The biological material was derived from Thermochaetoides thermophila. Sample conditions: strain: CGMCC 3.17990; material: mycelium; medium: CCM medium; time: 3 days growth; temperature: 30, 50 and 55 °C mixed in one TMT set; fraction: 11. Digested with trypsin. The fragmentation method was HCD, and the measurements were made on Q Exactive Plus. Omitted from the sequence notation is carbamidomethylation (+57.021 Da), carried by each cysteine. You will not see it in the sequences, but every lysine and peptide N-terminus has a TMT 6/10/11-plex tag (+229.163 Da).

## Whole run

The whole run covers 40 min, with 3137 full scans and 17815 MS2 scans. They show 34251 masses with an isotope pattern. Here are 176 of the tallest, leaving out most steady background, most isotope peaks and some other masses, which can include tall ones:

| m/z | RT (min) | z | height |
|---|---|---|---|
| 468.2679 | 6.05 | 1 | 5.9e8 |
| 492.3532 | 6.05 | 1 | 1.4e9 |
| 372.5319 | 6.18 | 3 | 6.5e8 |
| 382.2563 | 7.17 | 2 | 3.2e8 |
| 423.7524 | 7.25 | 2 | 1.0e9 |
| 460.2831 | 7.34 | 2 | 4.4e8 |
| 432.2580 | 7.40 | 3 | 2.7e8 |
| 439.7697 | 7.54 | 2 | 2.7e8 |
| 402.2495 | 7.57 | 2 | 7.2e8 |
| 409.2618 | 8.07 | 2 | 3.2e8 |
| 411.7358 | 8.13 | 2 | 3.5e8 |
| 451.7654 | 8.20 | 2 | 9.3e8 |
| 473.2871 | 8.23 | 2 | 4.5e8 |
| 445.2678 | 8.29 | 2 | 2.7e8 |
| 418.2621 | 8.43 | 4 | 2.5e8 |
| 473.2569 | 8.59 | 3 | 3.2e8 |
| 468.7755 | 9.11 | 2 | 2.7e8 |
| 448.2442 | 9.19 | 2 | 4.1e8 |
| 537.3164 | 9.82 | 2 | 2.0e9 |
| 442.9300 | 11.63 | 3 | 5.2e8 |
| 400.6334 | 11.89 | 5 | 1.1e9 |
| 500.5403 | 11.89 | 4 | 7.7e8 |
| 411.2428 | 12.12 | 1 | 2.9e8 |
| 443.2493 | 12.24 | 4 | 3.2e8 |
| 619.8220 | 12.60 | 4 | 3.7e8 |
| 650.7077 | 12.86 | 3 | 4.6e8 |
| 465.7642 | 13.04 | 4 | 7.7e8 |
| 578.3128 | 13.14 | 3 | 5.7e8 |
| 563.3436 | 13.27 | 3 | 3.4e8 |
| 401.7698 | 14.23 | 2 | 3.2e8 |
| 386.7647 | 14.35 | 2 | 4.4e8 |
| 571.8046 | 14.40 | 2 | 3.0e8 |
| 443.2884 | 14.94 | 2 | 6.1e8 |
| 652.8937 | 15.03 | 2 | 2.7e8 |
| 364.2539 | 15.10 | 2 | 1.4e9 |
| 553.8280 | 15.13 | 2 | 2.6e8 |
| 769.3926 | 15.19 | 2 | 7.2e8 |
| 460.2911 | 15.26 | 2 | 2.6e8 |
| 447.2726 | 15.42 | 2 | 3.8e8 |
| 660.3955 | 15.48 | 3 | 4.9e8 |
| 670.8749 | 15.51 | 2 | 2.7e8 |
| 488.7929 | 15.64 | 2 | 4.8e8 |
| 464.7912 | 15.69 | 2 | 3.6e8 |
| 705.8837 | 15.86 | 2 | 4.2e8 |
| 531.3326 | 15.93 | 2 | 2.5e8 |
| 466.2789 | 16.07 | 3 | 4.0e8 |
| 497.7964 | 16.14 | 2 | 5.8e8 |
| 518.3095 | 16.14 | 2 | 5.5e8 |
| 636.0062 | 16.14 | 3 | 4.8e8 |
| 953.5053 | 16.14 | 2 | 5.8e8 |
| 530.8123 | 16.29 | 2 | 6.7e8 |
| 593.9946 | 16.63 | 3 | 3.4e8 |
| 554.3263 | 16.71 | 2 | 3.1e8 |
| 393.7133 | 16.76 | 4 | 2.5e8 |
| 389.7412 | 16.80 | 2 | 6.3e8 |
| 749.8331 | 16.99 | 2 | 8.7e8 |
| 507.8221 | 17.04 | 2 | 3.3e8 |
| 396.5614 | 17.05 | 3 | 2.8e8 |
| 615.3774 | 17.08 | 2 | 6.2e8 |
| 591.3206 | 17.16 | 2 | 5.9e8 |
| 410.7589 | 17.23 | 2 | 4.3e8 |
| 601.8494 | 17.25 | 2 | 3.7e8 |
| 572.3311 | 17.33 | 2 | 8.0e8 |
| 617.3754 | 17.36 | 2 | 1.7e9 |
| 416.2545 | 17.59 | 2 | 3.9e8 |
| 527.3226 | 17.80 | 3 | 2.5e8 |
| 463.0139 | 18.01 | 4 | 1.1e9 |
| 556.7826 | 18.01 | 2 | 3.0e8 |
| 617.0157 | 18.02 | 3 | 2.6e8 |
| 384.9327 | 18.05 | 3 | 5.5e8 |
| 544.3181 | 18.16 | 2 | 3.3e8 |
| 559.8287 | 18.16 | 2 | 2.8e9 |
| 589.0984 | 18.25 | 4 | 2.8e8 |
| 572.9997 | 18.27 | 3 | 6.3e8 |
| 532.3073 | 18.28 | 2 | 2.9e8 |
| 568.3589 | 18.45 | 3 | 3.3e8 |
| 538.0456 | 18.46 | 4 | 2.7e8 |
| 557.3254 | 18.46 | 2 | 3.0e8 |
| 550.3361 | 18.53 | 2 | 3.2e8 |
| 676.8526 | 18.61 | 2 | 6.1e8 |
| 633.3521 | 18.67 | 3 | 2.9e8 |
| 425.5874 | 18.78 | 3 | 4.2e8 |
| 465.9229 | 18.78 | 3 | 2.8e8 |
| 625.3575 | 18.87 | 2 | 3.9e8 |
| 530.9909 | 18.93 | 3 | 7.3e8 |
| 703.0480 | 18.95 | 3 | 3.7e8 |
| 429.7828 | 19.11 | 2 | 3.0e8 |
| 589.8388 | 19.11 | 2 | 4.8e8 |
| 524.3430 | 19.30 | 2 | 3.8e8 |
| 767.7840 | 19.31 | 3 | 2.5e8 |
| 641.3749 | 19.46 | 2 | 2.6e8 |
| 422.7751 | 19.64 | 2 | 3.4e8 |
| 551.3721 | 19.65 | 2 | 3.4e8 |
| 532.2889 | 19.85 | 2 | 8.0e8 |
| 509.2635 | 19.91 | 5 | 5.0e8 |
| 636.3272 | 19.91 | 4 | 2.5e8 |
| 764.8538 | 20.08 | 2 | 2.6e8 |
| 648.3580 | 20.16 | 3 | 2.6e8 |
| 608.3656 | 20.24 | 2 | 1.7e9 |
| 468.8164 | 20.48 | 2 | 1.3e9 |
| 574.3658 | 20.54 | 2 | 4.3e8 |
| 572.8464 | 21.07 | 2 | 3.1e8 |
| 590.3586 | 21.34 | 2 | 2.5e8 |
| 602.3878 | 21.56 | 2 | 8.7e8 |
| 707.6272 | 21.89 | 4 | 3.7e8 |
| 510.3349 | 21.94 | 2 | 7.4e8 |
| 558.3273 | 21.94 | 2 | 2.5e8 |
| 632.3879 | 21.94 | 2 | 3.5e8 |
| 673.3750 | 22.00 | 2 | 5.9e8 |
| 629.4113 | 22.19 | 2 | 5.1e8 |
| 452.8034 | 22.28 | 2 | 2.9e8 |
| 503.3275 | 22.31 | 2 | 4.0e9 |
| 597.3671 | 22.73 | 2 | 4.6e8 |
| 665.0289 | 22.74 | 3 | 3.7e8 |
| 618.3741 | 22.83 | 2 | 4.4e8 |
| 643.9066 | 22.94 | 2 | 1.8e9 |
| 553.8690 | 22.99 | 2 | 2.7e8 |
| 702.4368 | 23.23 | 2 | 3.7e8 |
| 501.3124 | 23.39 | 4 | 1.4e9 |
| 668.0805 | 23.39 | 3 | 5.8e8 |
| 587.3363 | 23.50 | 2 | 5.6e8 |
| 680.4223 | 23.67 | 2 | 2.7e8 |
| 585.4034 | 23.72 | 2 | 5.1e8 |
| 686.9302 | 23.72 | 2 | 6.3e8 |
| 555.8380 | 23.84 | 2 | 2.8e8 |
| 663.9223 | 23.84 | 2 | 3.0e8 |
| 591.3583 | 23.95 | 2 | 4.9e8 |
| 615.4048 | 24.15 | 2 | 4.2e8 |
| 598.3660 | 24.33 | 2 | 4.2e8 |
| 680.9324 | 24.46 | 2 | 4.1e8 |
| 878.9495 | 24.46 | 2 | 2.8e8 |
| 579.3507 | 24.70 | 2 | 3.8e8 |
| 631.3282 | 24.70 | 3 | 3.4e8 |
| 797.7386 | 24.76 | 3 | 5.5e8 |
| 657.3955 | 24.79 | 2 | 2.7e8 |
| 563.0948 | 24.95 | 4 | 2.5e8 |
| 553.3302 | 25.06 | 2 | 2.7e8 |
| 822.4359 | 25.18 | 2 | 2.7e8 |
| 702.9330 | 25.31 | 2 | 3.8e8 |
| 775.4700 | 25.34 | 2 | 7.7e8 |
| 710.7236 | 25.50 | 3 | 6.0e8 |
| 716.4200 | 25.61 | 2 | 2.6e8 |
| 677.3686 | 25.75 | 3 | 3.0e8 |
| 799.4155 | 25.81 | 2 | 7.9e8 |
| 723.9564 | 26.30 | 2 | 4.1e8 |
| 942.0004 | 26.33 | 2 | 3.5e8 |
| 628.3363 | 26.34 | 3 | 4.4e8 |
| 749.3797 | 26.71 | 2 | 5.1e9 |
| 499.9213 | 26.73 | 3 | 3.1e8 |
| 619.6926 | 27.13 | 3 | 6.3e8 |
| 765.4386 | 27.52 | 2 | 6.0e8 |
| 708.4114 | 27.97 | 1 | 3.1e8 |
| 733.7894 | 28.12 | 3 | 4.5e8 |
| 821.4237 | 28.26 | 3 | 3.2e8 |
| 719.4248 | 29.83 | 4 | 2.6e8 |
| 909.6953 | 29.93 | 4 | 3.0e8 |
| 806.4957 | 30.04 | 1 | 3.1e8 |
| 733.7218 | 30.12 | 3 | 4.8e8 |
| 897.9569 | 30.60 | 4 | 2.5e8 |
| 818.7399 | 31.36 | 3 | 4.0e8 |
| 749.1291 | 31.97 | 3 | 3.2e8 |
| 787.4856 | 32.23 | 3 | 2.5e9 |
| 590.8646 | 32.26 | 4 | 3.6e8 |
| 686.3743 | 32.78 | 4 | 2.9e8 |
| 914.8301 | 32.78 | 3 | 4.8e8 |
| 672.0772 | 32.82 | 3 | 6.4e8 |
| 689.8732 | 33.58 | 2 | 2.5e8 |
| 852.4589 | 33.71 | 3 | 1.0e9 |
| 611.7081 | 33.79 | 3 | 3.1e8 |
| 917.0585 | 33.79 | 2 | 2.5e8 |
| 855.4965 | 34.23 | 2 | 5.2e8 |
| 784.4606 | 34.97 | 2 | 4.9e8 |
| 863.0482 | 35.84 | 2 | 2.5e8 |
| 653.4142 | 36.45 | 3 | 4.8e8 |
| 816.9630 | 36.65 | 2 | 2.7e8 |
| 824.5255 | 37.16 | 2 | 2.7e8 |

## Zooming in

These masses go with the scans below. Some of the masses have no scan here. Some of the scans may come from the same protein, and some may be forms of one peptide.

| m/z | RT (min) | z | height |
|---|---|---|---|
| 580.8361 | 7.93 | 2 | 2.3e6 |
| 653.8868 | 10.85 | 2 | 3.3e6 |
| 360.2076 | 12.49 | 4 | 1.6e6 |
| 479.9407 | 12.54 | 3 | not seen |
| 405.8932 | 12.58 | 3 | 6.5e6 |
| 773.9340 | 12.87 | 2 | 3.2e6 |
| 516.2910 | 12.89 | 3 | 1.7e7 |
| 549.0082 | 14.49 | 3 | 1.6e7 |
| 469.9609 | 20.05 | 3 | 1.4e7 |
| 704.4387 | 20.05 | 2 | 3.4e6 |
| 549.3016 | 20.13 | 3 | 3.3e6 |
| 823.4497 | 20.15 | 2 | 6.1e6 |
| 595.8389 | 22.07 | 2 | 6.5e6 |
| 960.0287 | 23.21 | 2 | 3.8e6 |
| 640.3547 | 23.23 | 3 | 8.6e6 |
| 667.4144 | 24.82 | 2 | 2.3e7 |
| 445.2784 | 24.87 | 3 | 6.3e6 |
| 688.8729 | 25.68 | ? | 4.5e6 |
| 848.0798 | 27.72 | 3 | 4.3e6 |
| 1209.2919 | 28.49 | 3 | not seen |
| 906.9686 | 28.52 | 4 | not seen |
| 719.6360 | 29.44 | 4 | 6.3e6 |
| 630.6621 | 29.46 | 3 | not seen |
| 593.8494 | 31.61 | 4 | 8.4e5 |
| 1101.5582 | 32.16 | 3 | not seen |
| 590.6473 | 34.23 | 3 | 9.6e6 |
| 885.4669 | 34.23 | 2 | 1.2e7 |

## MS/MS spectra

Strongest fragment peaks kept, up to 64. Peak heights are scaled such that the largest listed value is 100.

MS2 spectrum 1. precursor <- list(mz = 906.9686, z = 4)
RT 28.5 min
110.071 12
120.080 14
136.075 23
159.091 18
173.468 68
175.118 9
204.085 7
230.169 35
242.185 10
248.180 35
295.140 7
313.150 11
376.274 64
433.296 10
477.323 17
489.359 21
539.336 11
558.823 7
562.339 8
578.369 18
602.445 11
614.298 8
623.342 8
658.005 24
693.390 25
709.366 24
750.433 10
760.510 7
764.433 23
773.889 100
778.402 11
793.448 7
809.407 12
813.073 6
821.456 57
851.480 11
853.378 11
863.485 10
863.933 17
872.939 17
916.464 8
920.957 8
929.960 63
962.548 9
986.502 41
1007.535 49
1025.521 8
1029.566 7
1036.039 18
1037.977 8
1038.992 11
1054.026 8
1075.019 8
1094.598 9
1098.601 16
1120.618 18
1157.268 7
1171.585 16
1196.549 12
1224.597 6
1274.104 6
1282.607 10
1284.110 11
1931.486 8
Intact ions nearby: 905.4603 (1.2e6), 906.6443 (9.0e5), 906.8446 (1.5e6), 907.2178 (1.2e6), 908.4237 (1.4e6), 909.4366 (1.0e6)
Candidate: KGSQGAEEGDEPTNIVVDGYIWGADTTK
Certainty: 99%
Fragment ions:
| m/z | ion |
|---|---|
| 376.274 | y1 |
| 477.323 | y2 |
| 578.369 | y3 |
| 693.390 | y4 |
| 764.433 | y5 |
| 821.456 | y6 |
| 1007.535 | y7 |
| 1120.618 | y8 |
| 558.823 | b7²⁺ |
| 623.342 | b8²⁺ |
| 709.366 | b10²⁺ |
| 773.889 | b11²⁺ |
| 872.939 | b13²⁺ |
| 929.960 | b14²⁺ |
| 986.502 | b15²⁺ |
| 1036.039 | b16²⁺ |
| 1171.585 | b19²⁺ |
| 863.933 | b13-H2O²⁺ |
| 920.957 | b14-H2O²⁺ |
| 295.140 | int. PTN-H2O |
| 313.150 | int. PTN |
| 136.075 | Imm-Y |
| 159.091 | Imm-W |
| 230.169 | cleaved tag |

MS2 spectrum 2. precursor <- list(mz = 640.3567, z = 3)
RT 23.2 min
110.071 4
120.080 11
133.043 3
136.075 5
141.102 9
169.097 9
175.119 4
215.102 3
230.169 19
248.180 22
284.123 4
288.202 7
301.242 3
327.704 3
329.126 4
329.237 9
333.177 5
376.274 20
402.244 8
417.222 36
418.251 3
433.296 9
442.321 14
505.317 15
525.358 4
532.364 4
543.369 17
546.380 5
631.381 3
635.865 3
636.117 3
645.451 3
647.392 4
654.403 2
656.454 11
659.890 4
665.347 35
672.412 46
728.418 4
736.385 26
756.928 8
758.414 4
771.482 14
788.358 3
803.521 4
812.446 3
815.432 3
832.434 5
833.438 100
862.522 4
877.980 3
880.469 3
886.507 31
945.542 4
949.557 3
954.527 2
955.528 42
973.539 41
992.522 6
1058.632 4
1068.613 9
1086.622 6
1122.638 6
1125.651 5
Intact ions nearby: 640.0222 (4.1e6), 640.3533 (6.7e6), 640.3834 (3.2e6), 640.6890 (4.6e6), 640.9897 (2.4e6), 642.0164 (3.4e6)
Candidate: VITEVDSIPACEK
Certainty: 99%
Fragment ions:
| m/z | ion |
|---|---|
| 376.274 | y1 |
| 505.317 | y2 |
| 665.347 | y3 |
| 333.177 | y3²⁺ |
| 736.385 | y4 |
| 833.438 | y5 |
| 417.222 | y5²⁺ |
| 329.237 | b1 |
| 442.321 | b2 |
| 543.369 | b3 |
| 672.412 | b4 |
| 771.482 | b5 |
| 886.507 | b6 |
| 973.539 | b7 |
| 1086.622 | b8 |
| 815.432 | y5-H2O |
| 525.358 | b3-H2O |
| 654.403 | b4-H2O |
| 955.528 | b7-H2O |
| 1068.613 | b8-H2O |
| 301.242 | a1 |
| 945.542 | a7 |
| 1058.632 | a8 |
| 141.102 | int. PA-CO |
| 169.097 | int. PA |
| 215.102 | int. VD |
| 329.126 | int. PAC |
| 133.043 | Imm-C(cam) |
| 230.169 | cleaved tag |

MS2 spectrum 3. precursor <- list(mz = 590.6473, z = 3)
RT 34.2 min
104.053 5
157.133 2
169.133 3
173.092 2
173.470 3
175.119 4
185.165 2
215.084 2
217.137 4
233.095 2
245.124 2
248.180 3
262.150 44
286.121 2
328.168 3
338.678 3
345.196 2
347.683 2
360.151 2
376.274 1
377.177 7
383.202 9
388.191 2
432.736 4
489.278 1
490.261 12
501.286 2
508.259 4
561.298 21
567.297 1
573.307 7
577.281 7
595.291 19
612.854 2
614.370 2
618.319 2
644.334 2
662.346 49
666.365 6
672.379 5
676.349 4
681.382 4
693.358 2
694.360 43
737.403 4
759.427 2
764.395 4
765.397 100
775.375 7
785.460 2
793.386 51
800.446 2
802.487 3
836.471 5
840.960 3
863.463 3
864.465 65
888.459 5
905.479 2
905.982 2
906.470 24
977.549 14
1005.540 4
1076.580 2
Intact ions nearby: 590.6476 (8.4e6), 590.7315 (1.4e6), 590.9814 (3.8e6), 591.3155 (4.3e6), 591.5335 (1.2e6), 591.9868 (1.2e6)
Candidate: DYSVAVLMTALDSR
Certainty: 99%
Fragment ions:
| m/z | ion |
|---|---|
| 175.119 | y1 |
| 262.150 | y2 |
| 377.177 | y3 |
| 490.261 | y4 |
| 561.298 | y5 |
| 662.346 | y6 |
| 793.386 | y7 |
| 906.470 | y8 |
| 1005.540 | y9 |
| 1076.580 | y10 |
| 345.196 | b1 |
| 508.259 | b2 |
| 595.291 | b3 |
| 694.360 | b4 |
| 765.397 | b5 |
| 864.465 | b6 |
| 977.549 | b7 |
| 245.124 | y2-NH3 |
| 360.151 | y3-NH3 |
| 644.334 | y6-H2O |
| 775.375 | y7-H2O |
| 388.191 | y7-H2O²⁺ |
| 888.459 | y8-H2O |
| 577.281 | b3-H2O |
| 676.349 | b4-H2O |
| 567.297 | a3 |
| 666.365 | a4 |
| 737.403 | a5 |
| 836.471 | a6 |
| 173.092 | int. TA |
| 215.084 | int. MT-H2O |
| 233.095 | int. MT |
| 104.053 | Imm-M |

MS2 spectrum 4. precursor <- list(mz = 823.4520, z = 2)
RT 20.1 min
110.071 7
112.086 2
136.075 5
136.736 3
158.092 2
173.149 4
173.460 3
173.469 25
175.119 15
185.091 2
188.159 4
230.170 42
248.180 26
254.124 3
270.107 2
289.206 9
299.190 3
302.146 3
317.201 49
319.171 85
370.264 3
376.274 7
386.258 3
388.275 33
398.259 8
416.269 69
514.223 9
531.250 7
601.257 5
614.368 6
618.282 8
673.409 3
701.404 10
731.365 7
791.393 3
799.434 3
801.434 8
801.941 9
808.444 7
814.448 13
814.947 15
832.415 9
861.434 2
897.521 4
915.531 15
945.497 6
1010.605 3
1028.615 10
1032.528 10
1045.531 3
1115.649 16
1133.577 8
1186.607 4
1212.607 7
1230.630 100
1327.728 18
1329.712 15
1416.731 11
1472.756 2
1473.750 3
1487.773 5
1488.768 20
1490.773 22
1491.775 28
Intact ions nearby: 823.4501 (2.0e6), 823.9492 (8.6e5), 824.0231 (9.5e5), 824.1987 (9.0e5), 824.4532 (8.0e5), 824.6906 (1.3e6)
Candidate: SVPTSLTLSPDGSR
Certainty: 99%
Fragment ions:
| m/z | ion |
|---|---|
| 175.119 | y1 |
| 319.171 | y3 |
| 531.250 | y5 |
| 618.282 | y6 |
| 731.365 | y7 |
| 832.415 | y8 |
| 945.497 | y9 |
| 1032.528 | y10 |
| 1133.577 | y11 |
| 1230.630 | y12 |
| 317.201 | b1 |
| 416.269 | b2 |
| 614.368 | b4 |
| 701.404 | b5 |
| 915.531 | b7 |
| 1028.615 | b8 |
| 1115.649 | b9 |
| 1327.728 | b11 |
| 158.092 | y1-NH3 |
| 302.146 | y3-NH3 |
| 514.223 | y5-NH3 |
| 601.257 | y6-NH3 |
| 398.259 | b2-H2O |
| 897.521 | b7-H2O |
| 1010.605 | b8-H2O |
| 289.206 | a1 |
| 388.275 | a2 |
| 673.409 | a5 |
| 814.448 | precursor-H2O²⁺ |
| 185.091 | int. SP |
| 270.107 | int. PDG |
| 112.086 | Imm-R-NH3 |
| 230.170 | cleaved tag |
| 814.947 | precursor-H2O²⁺ 13C |

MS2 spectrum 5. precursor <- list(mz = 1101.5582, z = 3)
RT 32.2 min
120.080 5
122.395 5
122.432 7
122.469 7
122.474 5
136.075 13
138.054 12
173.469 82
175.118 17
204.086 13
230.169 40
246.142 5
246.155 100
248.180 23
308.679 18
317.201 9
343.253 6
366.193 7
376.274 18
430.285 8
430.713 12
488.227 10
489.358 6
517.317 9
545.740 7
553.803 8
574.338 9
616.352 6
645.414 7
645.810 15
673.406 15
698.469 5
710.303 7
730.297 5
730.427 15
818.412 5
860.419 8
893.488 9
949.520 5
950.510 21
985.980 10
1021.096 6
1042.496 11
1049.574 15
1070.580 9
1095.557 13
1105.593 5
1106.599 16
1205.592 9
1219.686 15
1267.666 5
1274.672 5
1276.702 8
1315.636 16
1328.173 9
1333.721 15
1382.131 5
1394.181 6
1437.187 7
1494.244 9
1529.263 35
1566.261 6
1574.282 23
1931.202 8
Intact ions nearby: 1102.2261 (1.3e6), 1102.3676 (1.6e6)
Candidate: SLSGVGYGVGIGGPLAGLVAEEDDEDRVDAR
Certainty: 99%
Fragment ions:
| m/z | ion |
|---|---|
| 175.118 | y1 |
| 246.155 | y2 |
| 616.352 | y5 |
| 308.679 | y5²⁺ |
| 366.193 | y6²⁺ |
| 860.419 | y7 |
| 430.713 | y7²⁺ |
| 488.227 | y8²⁺ |
| 545.740 | y9²⁺ |
| 710.303 | y12²⁺ |
| 1042.496 | y20²⁺ |
| 1205.592 | y24²⁺ |
| 1315.636 | y26²⁺ |
| 1437.187 | y29²⁺ |
| 317.201 | b1 |
| 430.285 | b2 |
| 517.317 | b3 |
| 574.338 | b4 |
| 673.406 | b5 |
| 730.427 | b6 |
| 893.488 | b7 |
| 950.510 | b8 |
| 1049.574 | b9 |
| 1106.599 | b10 |
| 1219.686 | b11 |
| 1276.702 | b12 |
| 1333.721 | b13 |
| 1529.263 | b29²⁺ |
| 645.414 | a5 |
| 1095.557 | precursor-H2O³⁺ |
| 136.075 | Imm-Y |
| 230.169 | cleaved tag |

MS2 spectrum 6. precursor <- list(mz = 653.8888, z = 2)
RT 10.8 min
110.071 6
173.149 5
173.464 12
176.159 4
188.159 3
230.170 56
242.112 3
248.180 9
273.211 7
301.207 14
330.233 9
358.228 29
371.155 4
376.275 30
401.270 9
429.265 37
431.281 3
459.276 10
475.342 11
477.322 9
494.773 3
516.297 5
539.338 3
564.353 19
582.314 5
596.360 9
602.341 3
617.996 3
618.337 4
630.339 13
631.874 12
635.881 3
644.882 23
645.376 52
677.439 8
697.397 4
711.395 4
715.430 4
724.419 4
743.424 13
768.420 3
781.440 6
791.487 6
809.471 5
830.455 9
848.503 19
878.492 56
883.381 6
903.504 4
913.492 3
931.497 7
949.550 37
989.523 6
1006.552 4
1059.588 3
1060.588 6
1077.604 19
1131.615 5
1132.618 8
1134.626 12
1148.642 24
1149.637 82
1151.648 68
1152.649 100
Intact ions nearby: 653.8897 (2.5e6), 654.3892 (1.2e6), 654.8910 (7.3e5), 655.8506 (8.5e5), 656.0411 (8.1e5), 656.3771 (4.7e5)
Candidate: QTGNLSTK
Certainty: 99%
Fragment ions:
| m/z | ion |
|---|---|
| 376.275 | y1 |
| 477.322 | y2 |
| 564.353 | y3 |
| 677.439 | y4 |
| 791.487 | y5 |
| 848.503 | y6 |
| 949.550 | y7 |
| 358.228 | b1 |
| 459.276 | b2 |
| 516.297 | b3 |
| 630.339 | b4 |
| 743.424 | b5 |
| 830.455 | b6 |
| 931.497 | b7 |
| 913.492 | b7-H2O |
| 330.233 | a1 |
| 431.281 | a2 |
| 602.341 | a4 |
| 715.430 | a5 |
| 903.504 | a7 |
| 644.882 | precursor-H2O²⁺ |
| 645.376 | precursor-NH3²⁺ |
| 230.170 | cleaved tag |
Probably mixed in: AQPGQGYK (2+), giving b2 429.265, y2 539.338, y3 596.360, b5 711.395, y4 724.419, b6 768.420, y5 781.440, y6 878.492, y7 1006.552

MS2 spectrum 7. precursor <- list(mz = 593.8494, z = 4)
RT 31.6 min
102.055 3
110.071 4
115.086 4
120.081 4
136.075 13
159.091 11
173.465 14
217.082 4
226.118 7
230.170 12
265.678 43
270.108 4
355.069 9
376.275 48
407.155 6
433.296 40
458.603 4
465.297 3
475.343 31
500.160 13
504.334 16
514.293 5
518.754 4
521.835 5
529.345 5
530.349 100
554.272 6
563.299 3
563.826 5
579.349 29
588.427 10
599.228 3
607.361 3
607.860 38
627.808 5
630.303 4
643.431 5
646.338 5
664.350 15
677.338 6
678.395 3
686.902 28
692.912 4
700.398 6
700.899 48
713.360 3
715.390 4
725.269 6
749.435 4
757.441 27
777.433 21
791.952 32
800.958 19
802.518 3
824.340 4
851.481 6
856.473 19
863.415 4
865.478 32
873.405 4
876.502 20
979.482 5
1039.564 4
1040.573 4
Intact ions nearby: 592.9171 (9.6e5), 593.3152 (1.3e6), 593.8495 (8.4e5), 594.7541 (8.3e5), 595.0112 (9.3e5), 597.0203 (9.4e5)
Candidate: VKENIDGWLSELPGK
Certainty: 99%
Fragment ions:
| m/z | ion |
|---|---|
| 376.275 | y1 |
| 433.296 | y2 |
| 530.349 | y3 |
| 265.678 | y3²⁺ |
| 643.431 | y4 |
| 465.297 | b4²⁺ |
| 521.835 | b5²⁺ |
| 579.349 | b6²⁺ |
| 607.860 | b7²⁺ |
| 700.899 | b8²⁺ |
| 757.441 | b9²⁺ |
| 800.958 | b10²⁺ |
| 865.478 | b11²⁺ |
| 791.952 | b10-H2O²⁺ |
| 856.473 | b11-H2O²⁺ |
| 217.082 | int. SE |
| 102.055 | Imm-E |
| 159.091 | Imm-W |
| 230.170 | cleaved tag |

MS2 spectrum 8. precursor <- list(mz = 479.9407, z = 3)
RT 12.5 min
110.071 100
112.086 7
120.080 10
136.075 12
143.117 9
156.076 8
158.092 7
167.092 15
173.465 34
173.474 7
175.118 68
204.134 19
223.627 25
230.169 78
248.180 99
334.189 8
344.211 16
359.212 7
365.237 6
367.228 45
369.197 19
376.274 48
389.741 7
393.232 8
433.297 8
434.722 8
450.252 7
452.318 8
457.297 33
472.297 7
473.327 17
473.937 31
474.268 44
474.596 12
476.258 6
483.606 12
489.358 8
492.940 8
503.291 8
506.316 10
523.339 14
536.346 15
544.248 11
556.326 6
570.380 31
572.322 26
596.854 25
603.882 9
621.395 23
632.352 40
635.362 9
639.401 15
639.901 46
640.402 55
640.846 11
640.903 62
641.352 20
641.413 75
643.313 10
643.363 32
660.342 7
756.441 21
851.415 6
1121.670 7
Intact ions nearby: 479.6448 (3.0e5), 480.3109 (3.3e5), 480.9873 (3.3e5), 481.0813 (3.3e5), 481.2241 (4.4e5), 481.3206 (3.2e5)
Candidate: NLLAHVDRDR
Certainty: 99%
Fragment ions:
| m/z | ion |
|---|---|
| 175.118 | y1 |
| 223.627 | y3²⁺ |
| 660.342 | y5 |
| 434.722 | y7²⁺ |
| 344.211 | b1 |
| 457.297 | b2 |
| 570.380 | b3 |
| 641.413 | b4 |
| 389.741 | b5²⁺ |
| 632.352 | b9²⁺ |
| 158.092 | y1-NH3 |
| 544.248 | y4-NH3 |
| 643.313 | y5-NH3 |
| 851.415 | y7-NH3 |
| 473.937 | precursor-H2O³⁺ |
| 474.268 | precursor-NH3³⁺ |
| 110.071 | Imm-H |
| 112.086 | Imm-R-NH3 |
| 230.169 | cleaved tag |

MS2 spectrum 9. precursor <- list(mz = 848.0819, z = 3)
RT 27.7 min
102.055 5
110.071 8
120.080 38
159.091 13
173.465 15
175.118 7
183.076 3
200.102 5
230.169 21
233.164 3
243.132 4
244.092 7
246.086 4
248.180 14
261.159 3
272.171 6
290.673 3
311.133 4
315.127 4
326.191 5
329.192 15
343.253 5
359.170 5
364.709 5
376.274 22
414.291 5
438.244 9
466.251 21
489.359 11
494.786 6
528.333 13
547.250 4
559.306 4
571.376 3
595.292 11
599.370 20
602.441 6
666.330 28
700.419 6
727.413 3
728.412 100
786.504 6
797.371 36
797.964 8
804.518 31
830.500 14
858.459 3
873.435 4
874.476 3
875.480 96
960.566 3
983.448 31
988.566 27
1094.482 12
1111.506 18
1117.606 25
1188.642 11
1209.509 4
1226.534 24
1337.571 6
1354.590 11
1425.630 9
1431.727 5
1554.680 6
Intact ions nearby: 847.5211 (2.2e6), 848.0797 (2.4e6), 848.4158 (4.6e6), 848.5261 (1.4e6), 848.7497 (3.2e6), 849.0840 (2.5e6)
Candidate: IANAEFIEAQDQWMAEHGPR
Certainty: 99%
Fragment ions:
| m/z | ion |
|---|---|
| 175.118 | y1 |
| 272.171 | y2 |
| 329.192 | y3 |
| 466.251 | y4 |
| 595.292 | y5 |
| 666.330 | y6 |
| 797.371 | y7 |
| 983.448 | y8 |
| 1111.506 | y9 |
| 1226.534 | y10 |
| 1354.590 | y11 |
| 1425.630 | y12 |
| 1554.680 | y13 |
| 343.253 | b1 |
| 414.291 | b2 |
| 528.333 | b3 |
| 599.370 | b4 |
| 728.412 | b5 |
| 875.480 | b6 |
| 988.566 | b7 |
| 1117.606 | b8 |
| 1188.642 | b9 |
| 1431.727 | b11 |
| 1094.482 | y9-NH3 |
| 547.250 | y9-H2O²⁺ |
| 1209.509 | y10-NH3 |
| 1337.571 | y11-NH3 |
| 858.459 | b6-NH3 |
| 571.376 | a4 |
| 700.419 | a5 |
| 960.566 | a7 |
| 200.102 | int. AQ |
| 233.164 | int. FI-CO |
| 243.132 | int. IE |
| 244.092 | int. QD |
| 261.159 | int. FI |
| 315.127 | int. NAE |
| 102.055 | Imm-E |
| 110.071 | Imm-H |
| 120.080 | Imm-F |
| 159.091 | Imm-W |
| 230.169 | cleaved tag |

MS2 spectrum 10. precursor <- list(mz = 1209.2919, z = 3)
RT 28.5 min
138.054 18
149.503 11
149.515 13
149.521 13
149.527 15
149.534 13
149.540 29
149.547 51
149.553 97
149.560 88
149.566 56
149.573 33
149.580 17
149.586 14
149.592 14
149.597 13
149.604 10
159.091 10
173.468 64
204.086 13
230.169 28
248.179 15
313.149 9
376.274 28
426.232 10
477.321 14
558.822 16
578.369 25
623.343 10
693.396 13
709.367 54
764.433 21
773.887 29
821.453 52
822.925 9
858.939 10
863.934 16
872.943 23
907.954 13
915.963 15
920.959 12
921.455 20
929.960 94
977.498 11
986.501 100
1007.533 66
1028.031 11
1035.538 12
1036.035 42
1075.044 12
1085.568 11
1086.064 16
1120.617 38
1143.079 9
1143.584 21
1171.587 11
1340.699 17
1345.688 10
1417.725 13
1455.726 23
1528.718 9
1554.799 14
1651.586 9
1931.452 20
Candidate: KGSQGAEEGDEPTNIVVDGYIWGADTTK picked at isotope +1
Certainty: 99%
Fragment ions:
| m/z | ion |
|---|---|
| 376.274 | y1 |
| 477.321 | y2 |
| 578.369 | y3 |
| 693.396 | y4 |
| 764.433 | y5 |
| 821.453 | y6 |
| 1007.533 | y7 |
| 1120.617 | y8 |
| 1340.699 | y10 |
| 1455.726 | y11 |
| 1554.799 | y12 |
| 558.822 | b7²⁺ |
| 623.343 | b8²⁺ |
| 1417.725 | b10 |
| 709.367 | b10²⁺ |
| 773.887 | b11²⁺ |
| 872.943 | b13²⁺ |
| 929.960 | b14²⁺ |
| 986.501 | b15²⁺ |
| 1036.035 | b16²⁺ |
| 1085.568 | b17²⁺ |
| 1143.079 | b18²⁺ |
| 1171.587 | b19²⁺ |
| 863.934 | b13-H2O²⁺ |
| 920.959 | b14-H2O²⁺ |
| 977.498 | b15-H2O²⁺ |
| 313.149 | int. PTN |
| 426.232 | int. PTNI |
| 159.091 | Imm-W |
| 230.169 | cleaved tag |
| 921.455 | b14-H2O²⁺ 13C |
| 1086.064 | b17²⁺ 13C |
| 1143.584 | b18²⁺ 13C |

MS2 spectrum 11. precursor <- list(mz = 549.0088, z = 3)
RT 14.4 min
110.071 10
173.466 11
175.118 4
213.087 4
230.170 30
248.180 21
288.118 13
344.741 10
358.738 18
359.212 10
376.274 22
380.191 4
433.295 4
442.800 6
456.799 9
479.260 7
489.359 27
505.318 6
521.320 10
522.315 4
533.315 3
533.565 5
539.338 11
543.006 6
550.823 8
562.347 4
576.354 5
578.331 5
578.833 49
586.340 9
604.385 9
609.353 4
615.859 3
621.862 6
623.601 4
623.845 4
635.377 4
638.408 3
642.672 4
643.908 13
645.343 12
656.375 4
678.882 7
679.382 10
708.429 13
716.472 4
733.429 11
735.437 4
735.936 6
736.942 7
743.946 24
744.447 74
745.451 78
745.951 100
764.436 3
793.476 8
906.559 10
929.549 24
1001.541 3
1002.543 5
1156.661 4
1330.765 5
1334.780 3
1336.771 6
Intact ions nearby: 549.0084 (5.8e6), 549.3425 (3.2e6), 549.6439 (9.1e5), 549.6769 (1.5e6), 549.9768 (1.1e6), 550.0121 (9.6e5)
Candidate: EKPVEDIK
Certainty: 99%
Fragment ions:
| m/z | ion |
|---|---|
| 376.274 | y1 |
| 489.359 | y2 |
| 604.385 | y3 |
| 733.429 | y4 |
| 929.549 | y6 |
| 643.908 | y7²⁺ |
| 359.212 | b1 |
| 716.472 | b2 |
| 358.738 | b2²⁺ |
| 456.799 | b4²⁺ |
| 521.320 | b5²⁺ |
| 1156.661 | b6 |
| 578.833 | b6²⁺ |
| 635.377 | b7²⁺ |
| 543.006 | precursor-H2O³⁺ |
| 230.170 | cleaved tag |

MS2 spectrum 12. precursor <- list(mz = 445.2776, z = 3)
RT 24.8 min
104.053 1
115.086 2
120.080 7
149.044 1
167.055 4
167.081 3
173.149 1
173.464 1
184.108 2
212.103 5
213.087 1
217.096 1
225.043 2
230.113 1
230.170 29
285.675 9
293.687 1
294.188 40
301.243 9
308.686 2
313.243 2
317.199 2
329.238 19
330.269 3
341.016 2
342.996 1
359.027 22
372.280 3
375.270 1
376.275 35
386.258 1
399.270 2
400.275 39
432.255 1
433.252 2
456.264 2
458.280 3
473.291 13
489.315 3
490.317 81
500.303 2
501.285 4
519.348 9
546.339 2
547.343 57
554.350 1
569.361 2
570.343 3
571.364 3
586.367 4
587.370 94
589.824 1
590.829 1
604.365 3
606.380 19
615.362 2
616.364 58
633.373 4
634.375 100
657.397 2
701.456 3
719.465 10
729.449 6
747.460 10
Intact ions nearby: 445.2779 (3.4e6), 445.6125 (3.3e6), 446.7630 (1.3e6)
Candidate: VAFSLPNK
Certainty: 99%
Fragment ions:
| m/z | ion |
|---|---|
| 376.275 | y1 |
| 490.317 | y2 |
| 587.370 | y3 |
| 294.188 | y3²⁺ |
| 329.238 | b1 |
| 400.275 | b2 |
| 547.343 | b3 |
| 634.375 | b4 |
| 747.460 | b5 |
| 473.291 | y2-NH3 |
| 569.361 | y3-H2O |
| 570.343 | y3-NH3 |
| 285.675 | y3-NH3²⁺ |
| 616.364 | b4-H2O |
| 729.449 | b5-H2O |
| 301.243 | a1 |
| 372.280 | a2 |
| 519.348 | a3 |
| 606.380 | a4 |
| 719.465 | a5 |
| 184.108 | int. PN-CO |
| 212.103 | int. PN |
| 120.080 | Imm-F |
| 230.170 | cleaved tag |

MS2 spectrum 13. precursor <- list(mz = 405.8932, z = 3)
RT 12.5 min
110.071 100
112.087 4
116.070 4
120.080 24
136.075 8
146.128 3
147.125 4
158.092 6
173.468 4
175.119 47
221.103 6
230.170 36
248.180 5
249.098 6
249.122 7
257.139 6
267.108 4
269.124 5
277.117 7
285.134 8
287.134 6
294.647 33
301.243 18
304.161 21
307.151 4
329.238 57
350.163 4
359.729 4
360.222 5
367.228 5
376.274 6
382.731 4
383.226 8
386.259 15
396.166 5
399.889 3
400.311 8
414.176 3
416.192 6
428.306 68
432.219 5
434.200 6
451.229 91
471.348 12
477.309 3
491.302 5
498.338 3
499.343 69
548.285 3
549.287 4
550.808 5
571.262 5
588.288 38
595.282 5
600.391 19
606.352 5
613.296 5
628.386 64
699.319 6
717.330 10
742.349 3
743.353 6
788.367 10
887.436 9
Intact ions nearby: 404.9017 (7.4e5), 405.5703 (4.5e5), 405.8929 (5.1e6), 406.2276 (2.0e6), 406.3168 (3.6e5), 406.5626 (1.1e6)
Candidate: VVAEHFER
Certainty: 99%
Fragment ions:
| m/z | ion |
|---|---|
| 175.119 | y1 |
| 304.161 | y2 |
| 451.229 | y3 |
| 588.288 | y4 |
| 294.647 | y4²⁺ |
| 717.330 | y5 |
| 788.367 | y6 |
| 887.436 | y7 |
| 329.238 | b1 |
| 428.306 | b2 |
| 499.343 | b3 |
| 628.386 | b4 |
| 383.226 | b5²⁺ |
| 158.092 | y1-NH3 |
| 287.134 | y2-NH3 |
| 434.200 | y3-NH3 |
| 571.262 | y4-NH3 |
| 699.319 | y5-H2O |
| 350.163 | y5-H2O²⁺ |
| 301.243 | a1 |
| 400.311 | a2 |
| 471.348 | a3 |
| 600.391 | a4 |
| 399.889 | precursor-H2O³⁺ |
| 249.098 | int. EH-H2O |
| 249.122 | int. FE-CO |
| 257.139 | int. HF-CO |
| 267.108 | int. EH |
| 277.117 | int. FE |
| 285.134 | int. HF |
| 396.166 | int. EHF-H2O |
| 414.176 | int. EHF |
| 110.071 | Imm-H |
| 112.087 | Imm-R-NH3 |
| 120.080 | Imm-F |
| 230.170 | cleaved tag |

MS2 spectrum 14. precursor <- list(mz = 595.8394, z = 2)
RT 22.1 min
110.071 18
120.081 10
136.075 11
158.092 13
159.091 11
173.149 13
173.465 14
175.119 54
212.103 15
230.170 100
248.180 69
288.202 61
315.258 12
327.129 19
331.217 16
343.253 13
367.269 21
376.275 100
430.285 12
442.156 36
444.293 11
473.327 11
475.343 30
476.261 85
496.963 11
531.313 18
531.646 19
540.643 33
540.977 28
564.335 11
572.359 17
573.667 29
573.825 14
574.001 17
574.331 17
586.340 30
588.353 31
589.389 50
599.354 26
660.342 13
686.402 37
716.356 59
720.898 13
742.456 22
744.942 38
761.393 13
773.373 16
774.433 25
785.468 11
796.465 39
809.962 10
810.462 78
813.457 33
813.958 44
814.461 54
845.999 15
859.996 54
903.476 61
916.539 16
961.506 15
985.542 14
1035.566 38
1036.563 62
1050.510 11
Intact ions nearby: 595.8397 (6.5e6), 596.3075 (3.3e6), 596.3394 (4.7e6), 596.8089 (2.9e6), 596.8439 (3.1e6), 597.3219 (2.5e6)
Candidate: TVTGWELR
Certainty: 99%
Fragment ions:
| m/z | ion |
|---|---|
| 175.119 | y1 |
| 288.202 | y2 |
| 660.342 | y5 |
| 761.393 | y6 |
| 331.217 | b1 |
| 430.285 | b2 |
| 588.353 | b4 |
| 774.433 | b5 |
| 903.476 | b6 |
| 158.092 | y1-NH3 |
| 159.091 | Imm-W |
| 230.170 | cleaved tag |

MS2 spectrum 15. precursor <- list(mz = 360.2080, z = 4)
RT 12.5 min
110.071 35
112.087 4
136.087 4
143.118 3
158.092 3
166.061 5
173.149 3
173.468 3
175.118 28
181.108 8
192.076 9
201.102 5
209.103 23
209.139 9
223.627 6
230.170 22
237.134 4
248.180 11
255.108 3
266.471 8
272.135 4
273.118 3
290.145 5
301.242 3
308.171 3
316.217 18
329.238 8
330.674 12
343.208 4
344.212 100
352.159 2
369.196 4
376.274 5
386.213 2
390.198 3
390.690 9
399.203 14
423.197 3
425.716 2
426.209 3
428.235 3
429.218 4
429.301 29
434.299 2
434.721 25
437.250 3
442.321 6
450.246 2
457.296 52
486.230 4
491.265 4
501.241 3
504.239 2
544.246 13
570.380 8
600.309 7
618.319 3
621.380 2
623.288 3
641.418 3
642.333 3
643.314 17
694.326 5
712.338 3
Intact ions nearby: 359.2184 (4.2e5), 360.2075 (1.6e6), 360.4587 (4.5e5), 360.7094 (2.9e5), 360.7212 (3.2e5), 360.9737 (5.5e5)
The same neutral mass as scan 8, at another charge and at about the same time. The peaks in common include that scan's b1, b2, b3, b4, y1, y3²⁺ and y7²⁺.
Candidate: NLLAHVDRDR
Certainty: 99%
Fragment ions:
| m/z | ion |
|---|---|
| 175.118 | y1 |
| 290.145 | y2 |
| 223.627 | y3²⁺ |
| 330.674 | y5²⁺ |
| 399.203 | y6²⁺ |
| 266.471 | y6³⁺ |
| 434.721 | y7²⁺ |
| 491.265 | y8²⁺ |
| 344.212 | b1 |
| 457.296 | b2 |
| 570.380 | b3 |
| 641.418 | b4 |
| 158.092 | y1-NH3 |
| 272.135 | y2-H2O |
| 273.118 | y2-NH3 |
| 428.235 | y3-H2O |
| 429.218 | y3-NH3 |
| 544.246 | y4-NH3 |
| 642.333 | y5-H2O |
| 643.314 | y5-NH3 |
| 390.198 | y6-H2O²⁺ |
| 390.690 | y6-NH3²⁺ |
| 425.716 | y7-H2O²⁺ |
| 426.209 | y7-NH3²⁺ |
| 316.217 | a1 |
| 429.301 | a2 |
| 181.108 | int. AH-CO |
| 209.103 | int. AH |
| 209.139 | int. HV-CO |
| 237.134 | int. HV |
| 308.171 | int. AHV |
| 352.159 | int. HVD |
| 423.197 | int. AHVD |
| 486.230 | int. VDRD |
| 110.071 | Imm-H |
| 112.087 | Imm-R-NH3 |
| 230.170 | cleaved tag |

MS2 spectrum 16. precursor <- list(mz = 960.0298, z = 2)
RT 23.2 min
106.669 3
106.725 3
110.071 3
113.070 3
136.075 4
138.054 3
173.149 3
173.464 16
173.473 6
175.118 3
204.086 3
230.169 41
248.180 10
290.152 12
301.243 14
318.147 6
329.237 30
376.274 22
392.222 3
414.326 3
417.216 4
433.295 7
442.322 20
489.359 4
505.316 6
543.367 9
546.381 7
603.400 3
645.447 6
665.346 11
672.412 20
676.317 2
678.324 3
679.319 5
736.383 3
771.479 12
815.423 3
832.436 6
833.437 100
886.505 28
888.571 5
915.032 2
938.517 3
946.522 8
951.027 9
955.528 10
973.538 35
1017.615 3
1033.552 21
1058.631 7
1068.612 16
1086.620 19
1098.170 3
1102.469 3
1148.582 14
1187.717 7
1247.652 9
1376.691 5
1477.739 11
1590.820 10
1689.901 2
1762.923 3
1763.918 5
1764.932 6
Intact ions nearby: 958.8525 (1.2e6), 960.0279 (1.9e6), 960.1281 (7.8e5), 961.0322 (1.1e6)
Same neutral mass as scan 2, at another charge and at about the same time. Recurring here: scan 2's b6, b7, b8, y1, y2, y3, y4 and y5.
Candidate: VITEVDSIPACEK
Certainty: 99%
Fragment ions:
| m/z | ion |
|---|---|
| 376.274 | y1 |
| 505.316 | y2 |
| 665.346 | y3 |
| 736.383 | y4 |
| 833.437 | y5 |
| 946.522 | y6 |
| 1033.552 | y7 |
| 1148.582 | y8 |
| 1247.652 | y9 |
| 1376.691 | y10 |
| 1477.739 | y11 |
| 1590.820 | y12 |
| 329.237 | b1 |
| 442.322 | b2 |
| 543.367 | b3 |
| 672.412 | b4 |
| 771.479 | b5 |
| 886.505 | b6 |
| 973.538 | b7 |
| 1086.620 | b8 |
| 815.423 | y5-H2O |
| 955.528 | b7-H2O |
| 1068.612 | b8-H2O |
| 301.243 | a1 |
| 414.326 | a2 |
| 1058.631 | a8 |
| 951.027 | precursor-H2O²⁺ |
| 230.169 | cleaved tag |

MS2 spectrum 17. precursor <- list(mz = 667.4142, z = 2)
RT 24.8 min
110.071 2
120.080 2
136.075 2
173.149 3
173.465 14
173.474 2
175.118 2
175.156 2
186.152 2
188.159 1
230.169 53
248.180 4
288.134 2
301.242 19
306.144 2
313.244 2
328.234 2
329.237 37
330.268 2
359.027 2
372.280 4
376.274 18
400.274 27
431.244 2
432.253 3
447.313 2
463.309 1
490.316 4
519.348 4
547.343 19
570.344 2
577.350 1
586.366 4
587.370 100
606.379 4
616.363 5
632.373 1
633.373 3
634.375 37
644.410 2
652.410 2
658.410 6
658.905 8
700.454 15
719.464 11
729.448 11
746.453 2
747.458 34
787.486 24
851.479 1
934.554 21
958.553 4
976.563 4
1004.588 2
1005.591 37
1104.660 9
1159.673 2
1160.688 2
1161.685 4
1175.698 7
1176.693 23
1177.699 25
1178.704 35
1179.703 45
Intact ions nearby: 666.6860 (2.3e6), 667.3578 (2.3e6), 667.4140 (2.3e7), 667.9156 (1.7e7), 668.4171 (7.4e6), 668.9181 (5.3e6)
The same neutral mass as scan 12, at another charge and at about the same time. The peaks in common include that scan's b1, b2, b3, b4, b5, y1, y2 and y3.
Candidate: VAFSLPNK
Certainty: 99%
Fragment ions:
| m/z | ion |
|---|---|
| 376.274 | y1 |
| 490.316 | y2 |
| 587.370 | y3 |
| 700.454 | y4 |
| 787.486 | y5 |
| 934.554 | y6 |
| 1005.591 | y7 |
| 329.237 | b1 |
| 400.274 | b2 |
| 547.343 | b3 |
| 634.375 | b4 |
| 747.458 | b5 |
| 958.553 | b7 |
| 570.344 | y3-NH3 |
| 616.363 | b4-H2O |
| 729.448 | b5-H2O |
| 301.242 | a1 |
| 372.280 | a2 |
| 519.348 | a3 |
| 606.379 | a4 |
| 719.464 | a5 |
| 658.410 | precursor-H2O²⁺ |
| 658.905 | precursor-NH3²⁺ |
| 288.134 | int. AFS-H2O |
| 306.144 | int. AFS |
| 120.080 | Imm-F |
| 230.169 | cleaved tag |

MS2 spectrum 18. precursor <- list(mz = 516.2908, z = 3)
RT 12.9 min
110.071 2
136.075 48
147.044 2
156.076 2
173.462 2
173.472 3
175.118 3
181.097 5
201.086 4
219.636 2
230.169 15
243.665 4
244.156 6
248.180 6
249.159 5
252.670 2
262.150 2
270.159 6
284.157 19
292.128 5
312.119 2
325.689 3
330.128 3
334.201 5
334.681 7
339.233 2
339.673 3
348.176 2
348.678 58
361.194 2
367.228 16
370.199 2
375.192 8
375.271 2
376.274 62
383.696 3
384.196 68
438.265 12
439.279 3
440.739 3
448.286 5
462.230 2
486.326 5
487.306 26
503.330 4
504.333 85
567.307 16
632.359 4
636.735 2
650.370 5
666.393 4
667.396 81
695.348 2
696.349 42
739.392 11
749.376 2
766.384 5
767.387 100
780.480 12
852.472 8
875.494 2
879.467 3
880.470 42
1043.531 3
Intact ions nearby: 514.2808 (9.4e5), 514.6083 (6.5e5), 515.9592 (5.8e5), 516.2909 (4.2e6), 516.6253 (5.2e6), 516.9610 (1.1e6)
Candidate: HAEEALYQK
Certainty: 99%
Fragment ions:
| m/z | ion |
|---|---|
| 376.274 | y1 |
| 504.333 | y2 |
| 252.670 | y2²⁺ |
| 667.396 | y3 |
| 334.201 | y3²⁺ |
| 780.480 | y4 |
| 367.228 | b1 |
| 438.265 | b2 |
| 219.636 | b2²⁺ |
| 567.307 | b3 |
| 284.157 | b3²⁺ |
| 696.349 | b4 |
| 348.678 | b4²⁺ |
| 767.387 | b5 |
| 384.196 | b5²⁺ |
| 880.470 | b6 |
| 440.739 | b6²⁺ |
| 1043.531 | b7 |
| 486.326 | y2-H2O |
| 487.306 | y2-NH3 |
| 244.156 | y2-NH3²⁺ |
| 650.370 | y3-NH3 |
| 325.689 | y3-NH3²⁺ |
| 339.673 | b4-H2O²⁺ |
| 749.376 | b5-H2O |
| 375.192 | b5-H2O²⁺ |
| 339.233 | a1 |
| 739.392 | a5 |
| 852.472 | a6 |
| 201.086 | int. AE |
| 292.128 | int. YQ |
| 312.119 | int. AEE-H2O |
| 330.128 | int. AEE |
| 110.071 | Imm-H |
| 136.075 | Imm-Y |
| 230.169 | cleaved tag |

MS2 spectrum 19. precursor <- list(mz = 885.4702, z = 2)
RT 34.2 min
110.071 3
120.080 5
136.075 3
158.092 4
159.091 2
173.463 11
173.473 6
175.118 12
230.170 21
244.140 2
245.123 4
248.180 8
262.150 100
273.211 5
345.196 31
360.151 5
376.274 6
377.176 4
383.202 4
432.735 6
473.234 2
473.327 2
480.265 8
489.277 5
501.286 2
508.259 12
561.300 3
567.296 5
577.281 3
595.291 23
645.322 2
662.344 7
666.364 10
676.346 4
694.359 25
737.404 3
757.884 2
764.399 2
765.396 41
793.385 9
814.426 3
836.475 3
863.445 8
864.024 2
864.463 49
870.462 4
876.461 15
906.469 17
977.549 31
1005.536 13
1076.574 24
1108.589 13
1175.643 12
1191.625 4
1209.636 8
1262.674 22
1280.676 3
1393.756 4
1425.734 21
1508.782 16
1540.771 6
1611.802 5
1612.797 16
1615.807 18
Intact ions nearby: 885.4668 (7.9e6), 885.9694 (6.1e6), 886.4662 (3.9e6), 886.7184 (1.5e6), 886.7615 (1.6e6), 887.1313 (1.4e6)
The same neutral mass as scan 3, at another charge and at about the same time. The peaks in common include that scan's y2, y3, y5, y6, y7, y8, y9 and y10.
Candidate: DYSVAVLMTALDSR
Certainty: 99%
Fragment ions:
| m/z | ion |
|---|---|
| 175.118 | y1 |
| 262.150 | y2 |
| 377.176 | y3 |
| 561.300 | y5 |
| 662.344 | y6 |
| 793.385 | y7 |
| 906.469 | y8 |
| 1005.536 | y9 |
| 1076.574 | y10 |
| 1175.643 | y11 |
| 1262.674 | y12 |
| 1425.734 | y13 |
| 345.196 | b1 |
| 508.259 | b2 |
| 595.291 | b3 |
| 694.359 | b4 |
| 765.396 | b5 |
| 864.463 | b6 |
| 977.549 | b7 |
| 1108.589 | b8 |
| 1209.636 | b9 |
| 1280.676 | b10 |
| 1393.756 | b11 |
| 1508.782 | b12 |
| 158.092 | y1-NH3 |
| 244.140 | y2-H2O |
| 245.123 | y2-NH3 |
| 360.151 | y3-NH3 |
| 473.234 | y4-NH3 |
| 645.322 | y6-NH3 |
| 577.281 | b3-H2O |
| 676.346 | b4-H2O |
| 1191.625 | b9-H2O |
| 480.265 | a2 |
| 567.296 | a3 |
| 666.364 | a4 |
| 737.404 | a5 |
| 876.461 | precursor-H2O²⁺ |
| 136.075 | Imm-Y |
| 230.170 | cleaved tag |

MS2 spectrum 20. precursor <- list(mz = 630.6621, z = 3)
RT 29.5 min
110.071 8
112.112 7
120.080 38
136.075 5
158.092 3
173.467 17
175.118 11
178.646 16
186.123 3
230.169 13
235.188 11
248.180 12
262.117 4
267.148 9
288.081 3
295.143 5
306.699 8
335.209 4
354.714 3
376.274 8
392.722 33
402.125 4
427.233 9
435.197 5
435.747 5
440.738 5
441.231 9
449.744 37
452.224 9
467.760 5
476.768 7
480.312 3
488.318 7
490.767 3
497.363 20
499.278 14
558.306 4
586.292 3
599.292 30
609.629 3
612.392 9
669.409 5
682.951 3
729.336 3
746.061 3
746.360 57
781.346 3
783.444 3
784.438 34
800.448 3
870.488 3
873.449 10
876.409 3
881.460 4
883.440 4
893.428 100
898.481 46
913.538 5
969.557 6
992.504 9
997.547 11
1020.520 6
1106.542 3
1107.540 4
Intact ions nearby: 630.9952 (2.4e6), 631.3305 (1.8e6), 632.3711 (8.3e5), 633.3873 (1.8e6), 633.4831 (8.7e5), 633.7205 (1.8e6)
Candidate: no reliable match

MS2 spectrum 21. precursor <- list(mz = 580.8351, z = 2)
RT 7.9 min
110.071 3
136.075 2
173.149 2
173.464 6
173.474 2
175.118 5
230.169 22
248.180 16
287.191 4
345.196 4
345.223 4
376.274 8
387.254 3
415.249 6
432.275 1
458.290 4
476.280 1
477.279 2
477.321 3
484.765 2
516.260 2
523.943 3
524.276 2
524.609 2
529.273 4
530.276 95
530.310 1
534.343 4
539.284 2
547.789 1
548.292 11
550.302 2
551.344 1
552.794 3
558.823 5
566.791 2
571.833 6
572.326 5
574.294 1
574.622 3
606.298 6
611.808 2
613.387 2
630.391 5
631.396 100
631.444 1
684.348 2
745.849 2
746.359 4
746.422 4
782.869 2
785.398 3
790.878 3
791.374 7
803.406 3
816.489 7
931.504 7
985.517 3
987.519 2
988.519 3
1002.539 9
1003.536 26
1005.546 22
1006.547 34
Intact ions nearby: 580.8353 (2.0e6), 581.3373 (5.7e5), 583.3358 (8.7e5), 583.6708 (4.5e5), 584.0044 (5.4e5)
Candidate: GQDPGTK
Certainty: 99%
Fragment ions:
| m/z | ion |
|---|---|
| 376.274 | y1 |
| 477.321 | y2 |
| 534.343 | y3 |
| 631.396 | y4 |
| 746.422 | y5 |
| 287.191 | b1 |
| 415.249 | b2 |
| 530.276 | b3 |
| 684.348 | b5 |
| 785.398 | b6 |
| 613.387 | y4-H2O |
| 387.254 | a2 |
| 571.833 | precursor-H2O²⁺ |
| 572.326 | precursor-NH3²⁺ |
| 230.169 | cleaved tag |

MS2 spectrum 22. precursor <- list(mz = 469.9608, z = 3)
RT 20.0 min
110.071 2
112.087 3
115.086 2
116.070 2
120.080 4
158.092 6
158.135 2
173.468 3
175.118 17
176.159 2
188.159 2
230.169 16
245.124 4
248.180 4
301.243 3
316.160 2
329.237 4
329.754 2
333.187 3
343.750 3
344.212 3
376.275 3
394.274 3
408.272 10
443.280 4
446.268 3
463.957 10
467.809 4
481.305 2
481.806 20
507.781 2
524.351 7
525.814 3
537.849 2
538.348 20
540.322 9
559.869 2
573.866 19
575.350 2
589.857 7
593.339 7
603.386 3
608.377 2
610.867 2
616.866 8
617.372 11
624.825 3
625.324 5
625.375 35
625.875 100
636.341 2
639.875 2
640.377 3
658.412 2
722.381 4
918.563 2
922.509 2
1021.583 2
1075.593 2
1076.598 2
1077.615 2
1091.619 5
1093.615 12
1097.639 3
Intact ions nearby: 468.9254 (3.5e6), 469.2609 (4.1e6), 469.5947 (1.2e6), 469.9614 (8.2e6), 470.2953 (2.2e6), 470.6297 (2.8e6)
Candidate: VKEFLASR
Certainty: 99%
Fragment ions:
| m/z | ion |
|---|---|
| 175.118 | y1 |
| 333.187 | y3 |
| 446.268 | y4 |
| 593.339 | y5 |
| 722.381 | y6 |
| 540.322 | y7²⁺ |
| 329.237 | b1 |
| 343.750 | b2²⁺ |
| 408.272 | b3²⁺ |
| 481.806 | b4²⁺ |
| 538.348 | b5²⁺ |
| 573.866 | b6²⁺ |
| 158.092 | y1-NH3 |
| 245.124 | y2-NH3 |
| 316.160 | y3-NH3 |
| 608.377 | b7-H2O²⁺ |
| 301.243 | a1 |
| 463.957 | precursor-H2O³⁺ |
| 112.087 | Imm-R-NH3 |
| 120.080 | Imm-F |
| 230.169 | cleaved tag |

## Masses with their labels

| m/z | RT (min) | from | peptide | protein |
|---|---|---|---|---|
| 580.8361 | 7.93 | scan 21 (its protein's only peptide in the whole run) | GQDPGTK | Disulfide oxidoreductase-like protein (G0S083) (rests on one peptide) |
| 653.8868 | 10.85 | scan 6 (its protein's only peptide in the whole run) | QTGNLSTK | V-type proton ATPase subunit C (G0SEQ7) (rests on one peptide) |
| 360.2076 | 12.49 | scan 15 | NLLAHVDRDR | Uncharacterized protein (G0SA59) |
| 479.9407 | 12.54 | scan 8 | NLLAHVDRDR | Uncharacterized protein (G0SA59) |
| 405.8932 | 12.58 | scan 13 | VVAEHFER | EFM7 |
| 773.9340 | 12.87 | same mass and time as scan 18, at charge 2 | HAEEALYQK | Vacuolar protein sorting-associated protein 17 (G0S876) |
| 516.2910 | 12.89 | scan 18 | HAEEALYQK | Vacuolar protein sorting-associated protein 17 (G0S876) |
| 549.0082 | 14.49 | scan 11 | EKPVEDIK | Peptidyl-prolyl cis-trans isomerase-like 1 (G0SES0) |
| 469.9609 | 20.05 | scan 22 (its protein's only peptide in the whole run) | VKEFLASR | Uncharacterized protein (G0RXY4) (rests on one peptide) |
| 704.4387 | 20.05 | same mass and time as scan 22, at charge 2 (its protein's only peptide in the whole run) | VKEFLASR | Uncharacterized protein (G0RXY4) (rests on one peptide) |
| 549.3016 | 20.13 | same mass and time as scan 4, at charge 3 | SVPTSLTLSPDGSR | Peptidyl-prolyl cis-trans isomerase-like 1 (G0SES0) |
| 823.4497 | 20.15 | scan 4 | SVPTSLTLSPDGSR | Peptidyl-prolyl cis-trans isomerase-like 1 (G0SES0) |
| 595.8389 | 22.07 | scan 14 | TVTGWELR | EFM7 |
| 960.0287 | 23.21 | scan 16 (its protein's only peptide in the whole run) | VITEVDSIPACEK | Putative pre-mRNA splicing protein (G0RZZ0) (rests on one peptide) |
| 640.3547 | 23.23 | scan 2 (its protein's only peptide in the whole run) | VITEVDSIPACEK | Putative pre-mRNA splicing protein (G0RZZ0) (rests on one peptide) |
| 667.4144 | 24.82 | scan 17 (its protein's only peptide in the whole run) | VAFSLPNK | Uricase (G0SFM4) (rests on one peptide) |
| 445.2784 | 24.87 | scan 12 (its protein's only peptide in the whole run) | VAFSLPNK | Uricase (G0SFM4) (rests on one peptide) |
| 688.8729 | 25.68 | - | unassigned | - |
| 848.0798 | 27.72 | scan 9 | IANAEFIEAQDQWMAEHGPR | Uncharacterized protein (G0SA59) |
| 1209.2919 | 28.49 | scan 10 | KGSQGAEEGDEPTNIVVDGYIWGADTTK picked at isotope +1 | EFM7 |
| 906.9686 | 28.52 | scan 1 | KGSQGAEEGDEPTNIVVDGYIWGADTTK | EFM7 |
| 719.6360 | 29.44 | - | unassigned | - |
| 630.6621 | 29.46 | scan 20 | unassigned | - |
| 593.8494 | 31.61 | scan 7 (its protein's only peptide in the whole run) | VKENIDGWLSELPGK | CBM1 domain-containing protein (G0S3N4) (rests on one peptide) |
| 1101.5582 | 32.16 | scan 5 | SLSGVGYGVGIGGPLAGLVAEEDDEDRVDAR | Vacuolar protein sorting-associated protein 17 (G0S876) |
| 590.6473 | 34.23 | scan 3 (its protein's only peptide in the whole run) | DYSVAVLMTALDSR | Gamma subunit-like protein (G0S9B3) (rests on one peptide) |
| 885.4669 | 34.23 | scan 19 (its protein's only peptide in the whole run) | DYSVAVLMTALDSR | Gamma subunit-like protein (G0S9B3) (rests on one peptide) |

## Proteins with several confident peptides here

- Scans 1, 10, 13 and 14: 3 peptides of Protein N-terminal and lysine N-methyltransferase EFM7 (EFM7, G0SAL1, Chaetomium thermophilum). These scans cover residues 61-68, 130-157 and 262-269 of its 288 residues.
- Scans 4 and 11: 2 peptides of Peptidyl-prolyl cis-trans isomerase-like 1 (CTHT_0059490, G0SES0, Chaetomium thermophilum). These scans cover residues 269-282 and 615-622 of its 630 residues.
- Scans 5 and 18: 2 peptides of Vacuolar protein sorting-associated protein 17 (CTHT_0037840, G0S876, Chaetomium thermophilum). These scans cover residues 459-467 and 602-632 of its 643 residues.
- Scans 8, 9 and 15: 2 peptides of Uncharacterized protein (CTHT_0041100, G0SA59, Chaetomium thermophilum). These scans cover residues 14-23 and 258-277 of its 400 residues.